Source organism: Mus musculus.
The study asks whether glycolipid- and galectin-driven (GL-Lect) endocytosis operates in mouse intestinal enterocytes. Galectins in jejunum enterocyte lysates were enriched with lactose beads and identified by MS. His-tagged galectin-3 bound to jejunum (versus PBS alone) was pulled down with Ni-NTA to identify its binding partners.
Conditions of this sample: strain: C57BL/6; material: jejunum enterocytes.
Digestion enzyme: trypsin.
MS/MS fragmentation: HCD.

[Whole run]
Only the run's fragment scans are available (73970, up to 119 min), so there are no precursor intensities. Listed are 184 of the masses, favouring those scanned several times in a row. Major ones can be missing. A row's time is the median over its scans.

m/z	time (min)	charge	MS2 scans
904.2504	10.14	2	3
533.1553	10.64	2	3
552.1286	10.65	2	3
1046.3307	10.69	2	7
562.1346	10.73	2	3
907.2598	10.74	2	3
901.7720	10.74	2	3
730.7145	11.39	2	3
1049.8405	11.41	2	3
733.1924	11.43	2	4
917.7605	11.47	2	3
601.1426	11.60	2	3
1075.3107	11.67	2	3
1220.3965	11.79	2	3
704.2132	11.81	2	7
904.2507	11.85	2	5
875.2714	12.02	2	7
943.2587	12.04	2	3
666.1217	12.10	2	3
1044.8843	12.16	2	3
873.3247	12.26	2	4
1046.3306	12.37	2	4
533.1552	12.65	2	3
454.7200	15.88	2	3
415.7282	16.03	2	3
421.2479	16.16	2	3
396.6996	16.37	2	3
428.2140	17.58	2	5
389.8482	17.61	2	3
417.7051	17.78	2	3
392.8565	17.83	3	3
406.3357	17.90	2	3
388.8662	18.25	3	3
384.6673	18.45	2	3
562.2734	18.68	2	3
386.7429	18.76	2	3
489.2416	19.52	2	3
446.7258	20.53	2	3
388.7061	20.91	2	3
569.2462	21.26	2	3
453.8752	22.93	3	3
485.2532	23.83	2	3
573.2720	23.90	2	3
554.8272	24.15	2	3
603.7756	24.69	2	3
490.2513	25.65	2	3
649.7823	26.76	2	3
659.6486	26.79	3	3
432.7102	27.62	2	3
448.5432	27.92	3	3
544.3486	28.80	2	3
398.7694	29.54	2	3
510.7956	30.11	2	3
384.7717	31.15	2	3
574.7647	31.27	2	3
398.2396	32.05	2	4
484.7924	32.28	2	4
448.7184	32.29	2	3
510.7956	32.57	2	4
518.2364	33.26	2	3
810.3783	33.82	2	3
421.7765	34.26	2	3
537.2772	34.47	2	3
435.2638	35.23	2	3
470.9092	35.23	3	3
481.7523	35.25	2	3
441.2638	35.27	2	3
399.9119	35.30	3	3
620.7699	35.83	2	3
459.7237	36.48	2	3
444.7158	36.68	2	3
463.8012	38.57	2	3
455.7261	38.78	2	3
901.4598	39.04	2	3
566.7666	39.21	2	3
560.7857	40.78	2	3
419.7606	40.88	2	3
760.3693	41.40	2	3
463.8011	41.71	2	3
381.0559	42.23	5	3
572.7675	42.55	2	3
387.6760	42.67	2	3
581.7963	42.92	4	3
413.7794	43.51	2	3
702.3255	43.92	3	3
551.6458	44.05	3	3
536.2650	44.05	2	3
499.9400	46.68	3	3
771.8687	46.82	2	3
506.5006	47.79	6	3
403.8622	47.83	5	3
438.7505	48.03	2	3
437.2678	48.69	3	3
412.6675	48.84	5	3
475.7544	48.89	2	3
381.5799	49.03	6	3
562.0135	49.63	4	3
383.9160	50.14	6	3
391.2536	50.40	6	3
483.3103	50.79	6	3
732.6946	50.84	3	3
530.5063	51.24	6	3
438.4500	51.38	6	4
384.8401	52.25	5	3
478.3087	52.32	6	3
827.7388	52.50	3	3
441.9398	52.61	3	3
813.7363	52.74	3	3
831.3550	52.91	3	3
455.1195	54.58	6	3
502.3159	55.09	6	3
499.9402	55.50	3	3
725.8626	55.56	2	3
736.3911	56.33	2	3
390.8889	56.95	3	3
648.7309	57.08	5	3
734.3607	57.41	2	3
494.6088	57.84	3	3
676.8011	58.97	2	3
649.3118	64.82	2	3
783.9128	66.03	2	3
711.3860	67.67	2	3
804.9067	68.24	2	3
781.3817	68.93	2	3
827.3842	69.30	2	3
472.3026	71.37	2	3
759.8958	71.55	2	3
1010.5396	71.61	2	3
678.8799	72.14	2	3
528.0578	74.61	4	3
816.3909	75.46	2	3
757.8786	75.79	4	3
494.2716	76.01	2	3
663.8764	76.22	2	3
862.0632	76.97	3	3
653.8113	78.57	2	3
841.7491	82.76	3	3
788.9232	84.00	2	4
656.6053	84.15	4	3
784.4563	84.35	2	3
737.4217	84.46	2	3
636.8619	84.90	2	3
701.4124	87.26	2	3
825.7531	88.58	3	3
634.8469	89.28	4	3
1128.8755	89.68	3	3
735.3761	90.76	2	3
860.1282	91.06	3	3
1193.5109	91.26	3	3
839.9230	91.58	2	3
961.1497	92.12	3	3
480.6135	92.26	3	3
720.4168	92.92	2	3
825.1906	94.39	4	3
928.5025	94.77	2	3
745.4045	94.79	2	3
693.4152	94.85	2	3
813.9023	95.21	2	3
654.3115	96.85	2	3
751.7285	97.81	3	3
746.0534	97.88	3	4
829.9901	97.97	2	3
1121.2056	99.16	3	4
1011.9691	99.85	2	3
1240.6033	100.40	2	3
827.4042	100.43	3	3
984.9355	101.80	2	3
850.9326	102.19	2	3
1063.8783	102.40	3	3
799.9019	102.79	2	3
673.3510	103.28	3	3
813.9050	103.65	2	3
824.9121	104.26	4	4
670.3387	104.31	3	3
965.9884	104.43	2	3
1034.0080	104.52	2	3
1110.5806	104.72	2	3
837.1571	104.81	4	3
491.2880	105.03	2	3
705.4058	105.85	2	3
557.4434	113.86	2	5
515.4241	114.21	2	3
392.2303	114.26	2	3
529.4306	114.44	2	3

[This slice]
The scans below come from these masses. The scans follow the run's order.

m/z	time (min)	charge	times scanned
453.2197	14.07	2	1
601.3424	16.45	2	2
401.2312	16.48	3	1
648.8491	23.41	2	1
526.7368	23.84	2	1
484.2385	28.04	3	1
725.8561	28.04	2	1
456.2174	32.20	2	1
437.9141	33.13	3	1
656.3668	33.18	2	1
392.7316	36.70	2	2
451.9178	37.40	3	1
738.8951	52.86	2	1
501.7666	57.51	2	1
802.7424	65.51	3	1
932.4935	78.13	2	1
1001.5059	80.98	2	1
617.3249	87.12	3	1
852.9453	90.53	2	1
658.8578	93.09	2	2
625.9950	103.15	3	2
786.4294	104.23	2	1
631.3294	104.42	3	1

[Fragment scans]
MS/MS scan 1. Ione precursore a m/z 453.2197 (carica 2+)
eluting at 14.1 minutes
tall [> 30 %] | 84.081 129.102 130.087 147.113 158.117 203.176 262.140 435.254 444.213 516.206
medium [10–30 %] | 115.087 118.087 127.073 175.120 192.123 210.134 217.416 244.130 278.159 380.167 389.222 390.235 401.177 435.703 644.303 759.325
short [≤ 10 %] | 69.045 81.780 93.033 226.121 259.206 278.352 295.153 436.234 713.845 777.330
Match: RDEDKDK
Probability: 95%
Interpreted peaks: 84.081 K-NH3 immonium; 129.102 y1-H2O; 130.087 y1-NH3; 147.113 y1; 244.130 y2-H2O; 262.140 y2; 380.167 b6++; 390.235 y3; 401.177 b3; 444.213 p-H2O++; 516.206 b4; 644.303 b5; 759.325 b6

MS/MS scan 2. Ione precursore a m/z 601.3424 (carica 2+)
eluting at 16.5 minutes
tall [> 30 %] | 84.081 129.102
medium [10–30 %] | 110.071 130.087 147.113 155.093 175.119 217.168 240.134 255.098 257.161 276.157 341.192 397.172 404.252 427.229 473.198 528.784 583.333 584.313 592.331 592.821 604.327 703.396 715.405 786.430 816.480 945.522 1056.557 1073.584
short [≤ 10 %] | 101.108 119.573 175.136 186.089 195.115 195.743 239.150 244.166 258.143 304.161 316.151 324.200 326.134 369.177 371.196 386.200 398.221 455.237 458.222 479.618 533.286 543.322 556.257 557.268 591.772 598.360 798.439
Match: KQEIVAEKEK
Probability: 99%
Interpreted peaks: 84.081 K-NH3 immonium; 101.108 a1; 129.102 y1-H2O; 130.087 y1-NH3; 147.113 y1; 239.150 b2-H2O; 240.134 b2-NH3; 257.161 b2; 258.143 y2-H2O; 276.157 y2; 369.177 b3-NH3; 386.200 b3; 404.252 y3; 458.222 int. AEKE; 528.784 y9-NH3++; 533.286 y4; 592.331 p-H2O++; 592.821 p-NH3++; 598.360 b5; 604.327 y5; 703.396 y6; 798.439 b7; 816.480 y7; 945.522 y8; 1056.557 y9-NH3; 1073.584 y9

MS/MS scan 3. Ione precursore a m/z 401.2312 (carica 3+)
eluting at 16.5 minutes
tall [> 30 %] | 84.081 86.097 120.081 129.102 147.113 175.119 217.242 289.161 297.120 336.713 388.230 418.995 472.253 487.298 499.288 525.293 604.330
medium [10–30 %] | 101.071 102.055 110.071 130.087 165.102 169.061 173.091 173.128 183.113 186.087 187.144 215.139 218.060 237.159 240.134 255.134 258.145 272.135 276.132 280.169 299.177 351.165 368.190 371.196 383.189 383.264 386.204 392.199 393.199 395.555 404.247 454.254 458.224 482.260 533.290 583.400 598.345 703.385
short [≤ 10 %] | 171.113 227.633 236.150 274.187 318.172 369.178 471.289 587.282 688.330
Same neutral mass as scan 2, at another charge and at about the same time. Shared peaks include that scan's b3, y1, y3, y4, y5 and y6.
Match: KQEIVAEKEK
Probability: 99%
Interpreted peaks: 84.081 K-NH3 immonium; 86.097 L/I immonium; 101.071 Q immonium; 102.055 E immonium; 120.081 b2-H2O++; 129.102 y1-H2O; 130.087 y1-NH3; 147.113 y1; 240.134 b2-NH3; 258.145 y2-H2O; 368.190 b3-H2O; 369.178 b3-NH3; 386.204 b3; 395.555 p-NH3+++; 404.247 y3; 458.224 int. AEKE; 471.289 a4; 482.260 b4-NH3; 499.288 b4; 533.290 y4; 598.345 b5; 604.330 y5; 703.385 y6

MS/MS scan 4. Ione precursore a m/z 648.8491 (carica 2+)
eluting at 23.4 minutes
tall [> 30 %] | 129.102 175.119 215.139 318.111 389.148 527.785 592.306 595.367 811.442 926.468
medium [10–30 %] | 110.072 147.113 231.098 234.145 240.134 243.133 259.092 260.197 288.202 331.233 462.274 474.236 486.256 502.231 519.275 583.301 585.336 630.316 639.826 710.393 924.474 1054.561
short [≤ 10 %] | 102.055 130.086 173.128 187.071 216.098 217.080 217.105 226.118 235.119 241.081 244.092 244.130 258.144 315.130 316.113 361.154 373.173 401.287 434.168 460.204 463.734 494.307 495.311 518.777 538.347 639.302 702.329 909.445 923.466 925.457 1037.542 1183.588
Match: IEKDTDGHLIR
Probability: 99%
Interpreted peaks: 102.055 E immonium; 110.072 H immonium; 175.119 y1; 215.139 a2; 217.080 int. DT; 240.134 int. EK-H2O; 243.133 b2; 244.130 int. KD; 258.144 int. EK; 288.202 y2; 373.173 int. EKD; 401.287 y3; 460.204 int. KDTD; 463.734 y8++; 486.256 b4; 518.777 y9-H2O++; 519.275 y9-NH3++; 527.785 y9++; 538.347 y4; 583.301 y10-H2O++; 592.306 y10++; 595.367 y5; 702.329 b6; 710.393 y6; 811.442 y7; 909.445 y8-NH3; 926.468 y8; 1037.542 y9-NH3; 1054.561 y9

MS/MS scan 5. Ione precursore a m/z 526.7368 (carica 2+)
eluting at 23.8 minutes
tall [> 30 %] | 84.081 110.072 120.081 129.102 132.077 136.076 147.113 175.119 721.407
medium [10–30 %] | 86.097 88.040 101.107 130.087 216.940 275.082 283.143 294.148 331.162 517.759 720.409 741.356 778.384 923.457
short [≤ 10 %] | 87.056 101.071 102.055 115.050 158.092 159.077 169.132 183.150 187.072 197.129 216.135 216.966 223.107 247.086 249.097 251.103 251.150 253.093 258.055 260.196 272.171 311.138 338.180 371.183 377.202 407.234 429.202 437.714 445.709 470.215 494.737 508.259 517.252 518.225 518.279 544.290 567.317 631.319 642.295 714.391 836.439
Match: NC(+57.02)FSHLM(+15.99)K
Probability: 99%
Interpreted peaks: 84.081 K-NH3 immonium; 86.097 L/I immonium; 87.056 a1; 101.107 K immonium; 110.072 H immonium; 120.081 F immonium; 129.102 y1-H2O; 130.087 y1-NH3; 147.113 y1; 247.086 a2; 258.055 b2-NH3; 275.082 b2; 294.148 y2; 338.180 int. SHL; 407.234 y3; 494.737 p-CH4SO++; 518.225 p-NH3++; 544.290 y4; 631.319 y5; 714.391 y6-CH4SO; 778.384 y6

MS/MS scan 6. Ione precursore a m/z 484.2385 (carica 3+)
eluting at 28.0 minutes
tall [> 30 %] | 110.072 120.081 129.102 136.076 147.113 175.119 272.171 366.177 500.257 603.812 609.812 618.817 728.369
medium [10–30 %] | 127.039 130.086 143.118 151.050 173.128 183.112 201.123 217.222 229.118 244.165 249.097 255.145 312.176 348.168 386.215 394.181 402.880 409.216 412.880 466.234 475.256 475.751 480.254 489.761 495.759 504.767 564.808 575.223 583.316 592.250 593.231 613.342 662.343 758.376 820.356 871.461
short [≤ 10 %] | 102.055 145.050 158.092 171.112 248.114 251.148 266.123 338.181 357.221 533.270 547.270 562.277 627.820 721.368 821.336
Match: QHQESLDINNPR
Probability: 99%
Interpreted peaks: 102.055 E immonium; 110.072 H immonium; 158.092 y1-NH3; 175.119 y1; 248.114 b2-H2O; 249.097 b2-NH3; 255.145 y2-NH3; 266.123 b2; 272.171 y2; 386.215 y3; 394.181 b3; 500.257 y4; 592.250 b5-H2O; 593.231 b5-NH3; 613.342 y5; 728.369 y6; 820.356 b7-H2O; 821.336 b7-NH3

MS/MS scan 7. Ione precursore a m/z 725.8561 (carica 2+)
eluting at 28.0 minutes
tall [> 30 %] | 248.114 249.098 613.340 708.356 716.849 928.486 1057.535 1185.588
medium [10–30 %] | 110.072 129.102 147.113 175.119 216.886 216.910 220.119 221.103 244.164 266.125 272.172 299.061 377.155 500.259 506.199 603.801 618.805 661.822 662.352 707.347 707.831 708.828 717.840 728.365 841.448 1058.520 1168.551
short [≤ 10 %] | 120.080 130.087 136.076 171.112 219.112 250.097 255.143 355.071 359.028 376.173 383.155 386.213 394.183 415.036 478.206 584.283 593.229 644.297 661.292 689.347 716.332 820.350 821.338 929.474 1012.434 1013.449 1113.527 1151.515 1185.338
Same neutral mass as scan 6, in a different charge state and at about the same time. The peaks in common include scan 6's b2, b3, y1, y2, y3, y4, y5 and y6.
Match: QHQESLDINNPR
Probability: 99%
Interpreted peaks: 110.072 H immonium; 175.119 y1; 248.114 b2-H2O; 249.098 b2-NH3; 255.143 y2-NH3; 266.125 b2; 272.172 y2; 376.173 b3-H2O; 377.155 b3-NH3; 386.213 y3; 394.183 b3; 500.259 y4; 506.199 b4-NH3; 584.283 y10-H2O++; 593.229 b5-NH3; 613.340 y5; 661.822 y11++; 716.849 p-H2O++; 728.365 y6; 820.350 b7-H2O; 821.338 b7-NH3; 841.448 y7; 928.486 y8; 1057.535 y9; 1168.551 y10-NH3; 1185.588 y10

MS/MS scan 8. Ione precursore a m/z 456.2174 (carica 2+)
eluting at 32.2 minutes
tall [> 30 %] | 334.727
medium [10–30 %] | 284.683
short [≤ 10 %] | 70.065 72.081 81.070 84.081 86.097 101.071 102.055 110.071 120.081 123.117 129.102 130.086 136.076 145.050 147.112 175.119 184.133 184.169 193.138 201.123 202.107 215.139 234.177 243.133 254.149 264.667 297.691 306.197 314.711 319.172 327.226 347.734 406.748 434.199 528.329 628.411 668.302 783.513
Match: none found

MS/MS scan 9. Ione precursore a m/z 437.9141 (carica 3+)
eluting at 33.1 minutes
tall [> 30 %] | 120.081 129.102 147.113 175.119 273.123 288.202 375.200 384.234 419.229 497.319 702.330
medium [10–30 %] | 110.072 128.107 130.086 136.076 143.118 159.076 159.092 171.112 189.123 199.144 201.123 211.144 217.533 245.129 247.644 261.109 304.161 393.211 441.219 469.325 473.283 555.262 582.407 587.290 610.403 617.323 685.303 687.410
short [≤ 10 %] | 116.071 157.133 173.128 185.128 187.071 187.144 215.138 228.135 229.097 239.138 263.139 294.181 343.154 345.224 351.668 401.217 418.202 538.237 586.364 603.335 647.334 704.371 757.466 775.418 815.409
Match: RGVALIFNHER
Probability: 99%
Interpreted peaks: 110.072 H immonium; 120.081 F immonium; 175.119 y1; 228.135 int. GVA; 304.161 y2; 343.154 y5-NH3++; 351.668 y5++; 375.200 int. IFN; 384.234 b4; 441.219 y3; 469.325 a5; 497.319 b5; 538.237 y4-NH3; 555.262 y4; 582.407 a6; 610.403 b6; 685.303 y5-NH3; 702.330 y5; 757.466 b7; 815.409 y6

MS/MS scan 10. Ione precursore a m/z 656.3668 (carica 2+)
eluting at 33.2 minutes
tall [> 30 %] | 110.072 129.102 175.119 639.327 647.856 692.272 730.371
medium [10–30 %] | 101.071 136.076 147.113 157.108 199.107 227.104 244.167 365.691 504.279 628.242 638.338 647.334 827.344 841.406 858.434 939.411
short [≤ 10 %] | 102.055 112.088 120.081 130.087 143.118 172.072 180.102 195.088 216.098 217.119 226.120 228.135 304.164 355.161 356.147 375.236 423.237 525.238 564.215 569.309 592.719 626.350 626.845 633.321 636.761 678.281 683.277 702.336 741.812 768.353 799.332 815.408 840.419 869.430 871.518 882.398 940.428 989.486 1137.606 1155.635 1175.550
The same neutral mass as scan 9, at another charge and at about the same time. Recurring here: scan 9's y1, y2, y5 and y6.
Match: RGVALIFNHER
Probability: 98%
Interpreted peaks: 102.055 E immonium; 110.072 H immonium; 112.088 R-NH3 immonium; 120.081 F immonium; 157.108 y1-H2O; 175.119 y1; 228.135 int. GVA; 304.164 y2; 569.309 b10++; 647.856 p-NH3++; 702.336 y5; 815.408 y6; 871.518 b8; 1137.606 b10; 1155.635 y10

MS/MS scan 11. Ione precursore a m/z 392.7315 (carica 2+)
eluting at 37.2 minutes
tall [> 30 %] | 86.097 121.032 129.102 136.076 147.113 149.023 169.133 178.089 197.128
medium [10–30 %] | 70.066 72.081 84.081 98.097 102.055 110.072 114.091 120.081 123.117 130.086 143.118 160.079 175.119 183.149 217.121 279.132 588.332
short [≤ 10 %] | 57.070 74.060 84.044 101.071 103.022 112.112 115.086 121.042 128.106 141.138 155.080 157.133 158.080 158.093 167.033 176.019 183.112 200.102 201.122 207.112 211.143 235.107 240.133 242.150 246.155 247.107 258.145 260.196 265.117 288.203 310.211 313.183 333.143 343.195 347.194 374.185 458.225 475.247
Match: (+26.02)-VALQAEK
Probability: 85%
Interpreted peaks: 72.081 V immonium; 84.044 E-H2O immonium; 84.081 K-NH3 immonium; 86.097 L/I immonium; 98.097 a1; 101.071 Q immonium; 102.055 E immonium; 129.102 y1-H2O; 130.086 y1-NH3; 147.113 y1; 169.133 a2; 197.128 b2; 258.145 y2-H2O; 310.211 b3; 313.183 int. ALQ; 347.194 y3; 458.225 y4-NH3; 475.247 y4; 588.332 y5

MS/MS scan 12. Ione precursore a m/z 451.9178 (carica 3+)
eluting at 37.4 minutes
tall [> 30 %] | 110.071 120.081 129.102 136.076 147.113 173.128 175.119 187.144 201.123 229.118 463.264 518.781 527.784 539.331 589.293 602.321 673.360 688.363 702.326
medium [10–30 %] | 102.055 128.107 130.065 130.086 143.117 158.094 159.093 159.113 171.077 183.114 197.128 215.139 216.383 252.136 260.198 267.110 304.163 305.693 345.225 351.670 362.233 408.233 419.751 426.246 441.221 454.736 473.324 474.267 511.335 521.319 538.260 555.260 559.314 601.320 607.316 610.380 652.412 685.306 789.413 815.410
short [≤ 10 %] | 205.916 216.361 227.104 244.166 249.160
Compared with scan 9, the neutral mass is about 42.01 Da heavier. Shared peaks include that scan's y1, y2, y3, y4, y5, y5++ and y6. Moved by the same mass: scan 9's b4 to 426.246, b5 to 539.331, b6 to 652.412.
Match: (+42.01)-RGVALIFNHER
Probability: 70%
Interpreted peaks: 102.055 E immonium; 110.071 H immonium; 120.081 F immonium; 158.094 y1-NH3; 175.119 y1; 304.163 y2; 351.670 y5++; 408.233 b4-H2O; 426.246 b4; 441.221 y3; 511.335 a5; 521.319 b5-H2O; 539.331 b5; 555.260 y4; 652.412 b6; 685.306 y5-NH3; 702.326 y5; 815.410 y6

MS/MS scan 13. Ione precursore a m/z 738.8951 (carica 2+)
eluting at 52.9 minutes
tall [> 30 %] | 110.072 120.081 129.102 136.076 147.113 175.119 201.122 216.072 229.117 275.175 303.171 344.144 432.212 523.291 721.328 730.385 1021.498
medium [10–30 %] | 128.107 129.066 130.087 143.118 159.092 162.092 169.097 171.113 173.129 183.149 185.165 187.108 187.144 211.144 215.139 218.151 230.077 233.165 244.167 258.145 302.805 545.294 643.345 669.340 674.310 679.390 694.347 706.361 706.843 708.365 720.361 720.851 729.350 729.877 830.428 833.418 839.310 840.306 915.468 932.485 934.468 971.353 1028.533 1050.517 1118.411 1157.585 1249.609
Match: (+26.02)-LYEIGAGTSEVRR
Probability: 90%
Interpreted peaks: 136.076 Y immonium; 175.119 y1; 275.175 a2; 303.171 b2; 432.212 b3; 523.291 y10++; 545.294 b4; 669.340 y12++; 729.877 p-H2O++; 730.385 b7; 915.468 y9-NH3; 932.485 y9; 1028.533 y10-NH3; 1157.585 y11-NH3

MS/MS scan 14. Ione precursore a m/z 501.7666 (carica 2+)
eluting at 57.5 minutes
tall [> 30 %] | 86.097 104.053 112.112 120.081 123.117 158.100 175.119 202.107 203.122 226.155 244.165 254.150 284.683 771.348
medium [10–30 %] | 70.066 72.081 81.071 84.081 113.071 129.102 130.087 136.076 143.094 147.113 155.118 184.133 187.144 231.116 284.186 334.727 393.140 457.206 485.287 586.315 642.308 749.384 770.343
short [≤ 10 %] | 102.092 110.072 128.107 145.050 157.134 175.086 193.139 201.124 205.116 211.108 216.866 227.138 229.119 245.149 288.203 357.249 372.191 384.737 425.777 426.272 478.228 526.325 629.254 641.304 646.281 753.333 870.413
Match: (+26.02)-INYGGDIPK
Probability: 85%
Interpreted peaks: 70.066 P immonium; 84.081 K-NH3 immonium; 86.097 L/I immonium; 112.112 a1; 129.102 y1-H2O; 130.087 y1-NH3; 136.076 Y immonium; 147.113 y1; 226.155 a2; 227.138 y2-NH3; 244.165 y2; 254.150 b2; 357.249 y3; 393.140 int. YGGD; 457.206 b4-NH3; 586.315 y6; 629.254 b6-NH3; 646.281 b6; 749.384 y7

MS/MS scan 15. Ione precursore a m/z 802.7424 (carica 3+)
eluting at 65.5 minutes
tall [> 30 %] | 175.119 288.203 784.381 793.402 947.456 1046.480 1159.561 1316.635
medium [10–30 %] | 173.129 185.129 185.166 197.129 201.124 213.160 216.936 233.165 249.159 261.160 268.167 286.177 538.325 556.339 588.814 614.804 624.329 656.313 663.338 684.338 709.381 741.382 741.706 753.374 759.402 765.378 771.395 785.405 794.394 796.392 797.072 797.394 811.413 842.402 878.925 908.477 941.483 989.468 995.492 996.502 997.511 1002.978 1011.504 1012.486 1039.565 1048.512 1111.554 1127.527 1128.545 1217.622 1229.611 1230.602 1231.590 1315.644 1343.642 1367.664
Match: IATVQHEFLHALGFWHEQSR
Probability: 99%
Interpreted peaks: 175.119 y1; 185.129 b2; 268.167 b3-H2O; 286.177 b3; 588.814 b10++; 624.329 b11++; 656.313 y5; 684.338 y11++; 709.381 b13++; 797.072 p-NH3+++; 842.402 y6; 878.925 y14++; 908.477 b8-H2O; 947.456 y15++; 989.468 y7; 1002.978 y16-NH3++; 1011.504 y16++; 1039.565 b9; 1046.480 y8; 1111.554 y18++; 1159.561 y9; 1230.602 y10; 1367.664 y11

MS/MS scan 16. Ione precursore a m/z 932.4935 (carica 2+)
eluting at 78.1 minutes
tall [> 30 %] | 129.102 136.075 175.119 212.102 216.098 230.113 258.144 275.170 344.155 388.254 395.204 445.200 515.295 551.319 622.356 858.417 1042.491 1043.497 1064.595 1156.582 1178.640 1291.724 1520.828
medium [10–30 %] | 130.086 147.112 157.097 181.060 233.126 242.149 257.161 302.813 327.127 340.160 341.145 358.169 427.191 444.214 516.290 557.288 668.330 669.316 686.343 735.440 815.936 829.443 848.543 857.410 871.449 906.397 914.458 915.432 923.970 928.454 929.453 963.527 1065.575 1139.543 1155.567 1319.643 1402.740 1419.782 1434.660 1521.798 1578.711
Match: SQQTQLNTDLIAYLQK
Probability: 99%
Interpreted peaks: 129.102 y1-H2O; 130.086 y1-NH3; 136.075 Y immonium; 147.112 y1; 212.102 int. QT-H2O; 216.098 b2; 230.113 int. QT; 242.149 int. QL; 257.161 y2-H2O; 258.144 y2-NH3; 275.170 y2; 327.127 b3-NH3; 340.160 int. QQT-H2O; 344.155 b3; 358.169 int. QQT; 388.254 y3; 427.191 b4-H2O; 445.200 b4; 551.319 y4; 622.356 y5; 668.330 b6-H2O; 669.316 b6-NH3; 686.343 b6; 735.440 y6; 815.936 y14-H2O++; 923.970 p-NH3++; 1064.595 y9; 1178.640 y10; 1291.724 y11; 1419.782 y12; 1520.828 y13

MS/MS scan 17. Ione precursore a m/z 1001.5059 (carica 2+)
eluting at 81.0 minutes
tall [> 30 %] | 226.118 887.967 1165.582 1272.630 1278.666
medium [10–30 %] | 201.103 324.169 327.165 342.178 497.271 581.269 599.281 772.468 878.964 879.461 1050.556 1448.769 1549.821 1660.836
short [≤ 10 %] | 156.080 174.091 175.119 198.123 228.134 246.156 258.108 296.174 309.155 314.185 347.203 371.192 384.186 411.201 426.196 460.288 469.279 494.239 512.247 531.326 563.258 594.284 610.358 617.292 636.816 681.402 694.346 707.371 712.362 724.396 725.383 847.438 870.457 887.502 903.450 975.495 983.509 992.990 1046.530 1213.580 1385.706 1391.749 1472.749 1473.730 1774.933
Match: (+42.01)-WLSTSIPEAQWQSSLAR
Probability: 85%
Interpreted peaks: 175.119 y1; 201.103 a1; 246.156 y2; 314.185 a2; 324.169 b2-H2O; 342.178 b2; 411.201 b3-H2O; 426.196 int. PEAQ; 512.247 b4-H2O; 599.281 b5-H2O; 617.292 b5; 636.816 y11++; 712.362 b6-H2O; 847.438 y7; 975.495 y8; 992.990 p-NH3++; 1046.530 y9; 1272.630 y11; 1385.706 y12; 1472.749 y13; 1660.836 y15

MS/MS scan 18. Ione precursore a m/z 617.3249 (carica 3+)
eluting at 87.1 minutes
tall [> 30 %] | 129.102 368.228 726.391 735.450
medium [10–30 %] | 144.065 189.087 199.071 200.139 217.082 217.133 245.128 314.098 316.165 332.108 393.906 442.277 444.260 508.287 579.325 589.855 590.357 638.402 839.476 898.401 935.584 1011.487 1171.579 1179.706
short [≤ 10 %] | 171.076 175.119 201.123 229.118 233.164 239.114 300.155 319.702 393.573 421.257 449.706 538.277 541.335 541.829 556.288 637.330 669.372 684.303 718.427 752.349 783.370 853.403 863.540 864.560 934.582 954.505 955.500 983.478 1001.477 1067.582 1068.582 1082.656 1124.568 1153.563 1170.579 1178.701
Match: FGVEHNVDIIFASFVR
Probability: 99%
Interpreted peaks: 175.119 y1; 421.257 y3; 449.706 b8++; 508.287 y4; 579.325 y5; 684.303 b6; 726.391 y6; 783.370 b7; 839.476 y7; 898.401 b8; 1011.487 b9; 1067.582 y9; 1068.582 y9 isotope; 1124.568 b10
Probable co-eluting peptide: DTDIAVHTFLGIPFAKPPVGPLR/4 at m/z 616.10, with 217.082 b2; 332.108 b3; 442.277 y4; 735.450 y7; 853.403 b8; 863.540 y8; 934.582 y9; 1170.579 b11; 1178.701 y11

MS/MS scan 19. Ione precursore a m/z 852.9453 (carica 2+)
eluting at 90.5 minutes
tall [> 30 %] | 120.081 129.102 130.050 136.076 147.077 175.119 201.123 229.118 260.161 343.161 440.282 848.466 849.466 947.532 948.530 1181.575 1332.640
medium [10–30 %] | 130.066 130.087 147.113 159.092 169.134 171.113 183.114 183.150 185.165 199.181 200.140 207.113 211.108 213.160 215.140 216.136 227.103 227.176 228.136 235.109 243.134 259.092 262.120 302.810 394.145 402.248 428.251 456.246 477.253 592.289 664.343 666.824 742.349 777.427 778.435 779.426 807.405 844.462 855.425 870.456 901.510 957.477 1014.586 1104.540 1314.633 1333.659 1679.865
Match: EVFSKPISWEELLQ
Probability: 90%
Interpreted peaks: 120.081 F immonium; 130.050 y1-NH3; 147.077 y1; 159.092 W immonium; 201.123 a2; 211.108 b2-H2O; 229.118 b2; 243.134 y2-NH3; 260.161 y2; 666.824 b11++; 779.426 y13-H2O++; 870.456 b8-H2O; 1314.633 b11-H2O; 1332.640 b11

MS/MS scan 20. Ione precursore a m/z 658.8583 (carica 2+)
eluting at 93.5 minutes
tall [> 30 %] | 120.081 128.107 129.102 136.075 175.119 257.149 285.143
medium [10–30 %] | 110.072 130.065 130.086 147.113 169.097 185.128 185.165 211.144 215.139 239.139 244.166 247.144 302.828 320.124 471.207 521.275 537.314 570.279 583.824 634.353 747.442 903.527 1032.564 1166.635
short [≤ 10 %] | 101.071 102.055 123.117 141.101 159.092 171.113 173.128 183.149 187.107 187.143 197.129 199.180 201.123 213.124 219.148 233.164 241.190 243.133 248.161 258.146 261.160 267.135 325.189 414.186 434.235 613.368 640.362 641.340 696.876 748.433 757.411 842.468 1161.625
Match: (+42.01)-LEEGVLLSWTK
Probability: 90%
Interpreted peaks: 102.055 E immonium; 128.107 a1; 129.102 y1-H2O; 130.086 y1-NH3; 147.113 y1; 159.092 W immonium; 248.161 y2; 257.149 a2; 267.135 b2-H2O; 285.143 b2; 414.186 b3; 434.235 y3; 471.207 b4; 521.275 y4; 570.279 b5; 634.353 y5; 747.442 y6; 903.527 y8; 1032.564 y9; 1161.625 y10

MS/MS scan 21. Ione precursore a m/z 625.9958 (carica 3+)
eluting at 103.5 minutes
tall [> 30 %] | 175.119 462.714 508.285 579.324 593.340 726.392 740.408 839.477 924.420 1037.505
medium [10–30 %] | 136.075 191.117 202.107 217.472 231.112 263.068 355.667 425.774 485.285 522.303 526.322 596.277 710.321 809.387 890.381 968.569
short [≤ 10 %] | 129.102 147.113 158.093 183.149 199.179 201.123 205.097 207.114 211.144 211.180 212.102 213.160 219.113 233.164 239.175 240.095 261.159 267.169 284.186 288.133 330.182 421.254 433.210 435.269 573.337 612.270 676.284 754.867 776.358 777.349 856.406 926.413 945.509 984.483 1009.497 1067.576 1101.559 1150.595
Relative to scan 18, this peptide measures about 26.01 Da heavier. The peaks in common include scan 18's y1, y3, y4, y5, y6, y7 and y9. Moved by the same mass, divided by the ion's charge: that scan's b6 to 710.321, b7 to 809.387, b8 to 924.420, b8++ to 462.714, b9 to 1037.505.
Match: (+26.02)-FGVEHNVDIIFASFVR
Probability: 75%
Interpreted peaks: 158.093 y1-NH3; 175.119 y1; 191.117 int. FA-CO; 219.113 int. FA; 231.112 b2; 233.164 int. IF-CO; 261.159 int. IF; 330.182 b3; 355.667 b6++; 421.254 y3; 462.714 b8++; 508.285 y4; 579.324 y5; 596.277 b5; 710.321 b6; 726.392 y6; 809.387 b7; 839.477 y7; 924.420 b8; 1037.505 b9; 1067.576 y9; 1150.595 b10

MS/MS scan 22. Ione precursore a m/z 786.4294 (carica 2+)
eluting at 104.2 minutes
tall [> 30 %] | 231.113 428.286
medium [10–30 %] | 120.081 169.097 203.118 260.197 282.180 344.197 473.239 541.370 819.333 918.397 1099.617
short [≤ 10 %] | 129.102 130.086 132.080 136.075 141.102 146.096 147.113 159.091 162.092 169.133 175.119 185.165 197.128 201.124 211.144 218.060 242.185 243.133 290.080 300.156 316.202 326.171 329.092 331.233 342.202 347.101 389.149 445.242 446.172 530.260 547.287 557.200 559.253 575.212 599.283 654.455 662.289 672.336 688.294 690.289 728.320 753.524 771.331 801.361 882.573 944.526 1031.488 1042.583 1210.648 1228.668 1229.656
Match: (+26.02)-FGLEGC(+57.02)EVLIPALK
Probability: 90%
Interpreted peaks: 120.081 F immonium; 129.102 y1-H2O; 130.086 y1-NH3; 141.102 int. PA-CO; 146.096 a1; 147.113 y1; 169.097 int. PA; 203.118 a2; 211.144 int. IP; 218.060 int. GC(+57.02); 231.113 b2; 242.185 y2-H2O; 243.133 int. LE; 260.197 y2; 282.180 int. IPA; 290.080 int. C(+57.02)E; 300.156 int. GLE; 316.202 a3; 329.092 int. EGC(+57.02)-H2O; 331.233 y3; 342.202 int. EVL; 344.197 b3; 347.101 int. EGC(+57.02); 389.149 int. C(+57.02)EV; 428.286 y4; 445.242 a4; 446.172 int. GC(+57.02)EV; 473.239 b4; 530.260 b5; 541.370 y5; 654.455 y6; 690.289 b6; 753.524 y7; 819.333 b7; 882.573 y8; 918.397 b8; 1031.488 b9; 1099.617 y10; 1210.648 y11-H2O; 1228.668 y11

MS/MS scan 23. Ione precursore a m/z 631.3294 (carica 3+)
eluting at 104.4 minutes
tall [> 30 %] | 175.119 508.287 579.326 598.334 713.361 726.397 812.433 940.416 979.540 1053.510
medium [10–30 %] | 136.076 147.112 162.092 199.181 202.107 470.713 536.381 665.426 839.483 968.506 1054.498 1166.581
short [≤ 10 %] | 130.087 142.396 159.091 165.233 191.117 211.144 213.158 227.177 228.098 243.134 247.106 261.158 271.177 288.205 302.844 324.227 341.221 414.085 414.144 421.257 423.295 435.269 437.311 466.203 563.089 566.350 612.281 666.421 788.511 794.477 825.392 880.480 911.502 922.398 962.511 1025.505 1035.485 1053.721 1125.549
Relative to scan 18, this peptide measures about 42.01 Da heavier. Shared peaks include scan 18's y1, y3, y4, y5, y6 and y7. Shifted by that mass, divided by the ion's charge: scan 18's b7 to 825.392, b8 to 940.416, b8++ to 470.713, b9 to 1053.510, b10 to 1166.581.
Match: (+42.01)-FGVEHNVDIIFASFVR
Probability: 70%
Interpreted peaks: 162.092 a1; 175.119 y1; 199.181 int. II-CO; 227.177 int. II; 247.106 b2; 261.158 int. IF; 421.257 y3; 466.203 int. HNVD; 470.713 b8++; 508.287 y4; 579.326 y5; 612.281 b5; 726.397 y6; 825.392 b7; 839.483 y7; 922.398 b8-H2O; 940.416 b8; 1025.505 a9; 1035.485 b9-H2O; 1053.510 b9; 1166.581 b10

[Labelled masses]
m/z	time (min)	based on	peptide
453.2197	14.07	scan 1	RDEDKDK
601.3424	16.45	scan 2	KQEIVAEKEK
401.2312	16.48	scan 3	KQEIVAEKEK
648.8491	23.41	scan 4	IEKDTDGHLIR
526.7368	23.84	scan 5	NC(+57.02)FSHLM(+15.99)K
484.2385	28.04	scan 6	QHQESLDINNPR
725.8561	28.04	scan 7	QHQESLDINNPR
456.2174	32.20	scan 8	unknown
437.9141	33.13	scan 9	RGVALIFNHER
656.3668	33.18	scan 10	RGVALIFNHER
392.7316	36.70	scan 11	(+26.02)-VALQAEK
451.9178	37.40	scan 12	(+42.01)-RGVALIFNHER (uncertain)
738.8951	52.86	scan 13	(+26.02)-LYEIGAGTSEVRR
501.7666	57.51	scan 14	(+26.02)-INYGGDIPK
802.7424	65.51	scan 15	IATVQHEFLHALGFWHEQSR
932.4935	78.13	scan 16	SQQTQLNTDLIAYLQK
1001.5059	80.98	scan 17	(+42.01)-WLSTSIPEAQWQSSLAR
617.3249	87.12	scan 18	FGVEHNVDIIFASFVR
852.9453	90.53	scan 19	EVFSKPISWEELLQ
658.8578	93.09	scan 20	(+42.01)-LEEGVLLSWTK
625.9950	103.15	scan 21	(+26.02)-FGVEHNVDIIFASFVR (uncertain)
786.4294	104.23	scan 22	(+26.02)-FGLEGC(+57.02)EVLIPALK
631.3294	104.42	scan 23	(+42.01)-FGVEHNVDIIFASFVR (uncertain)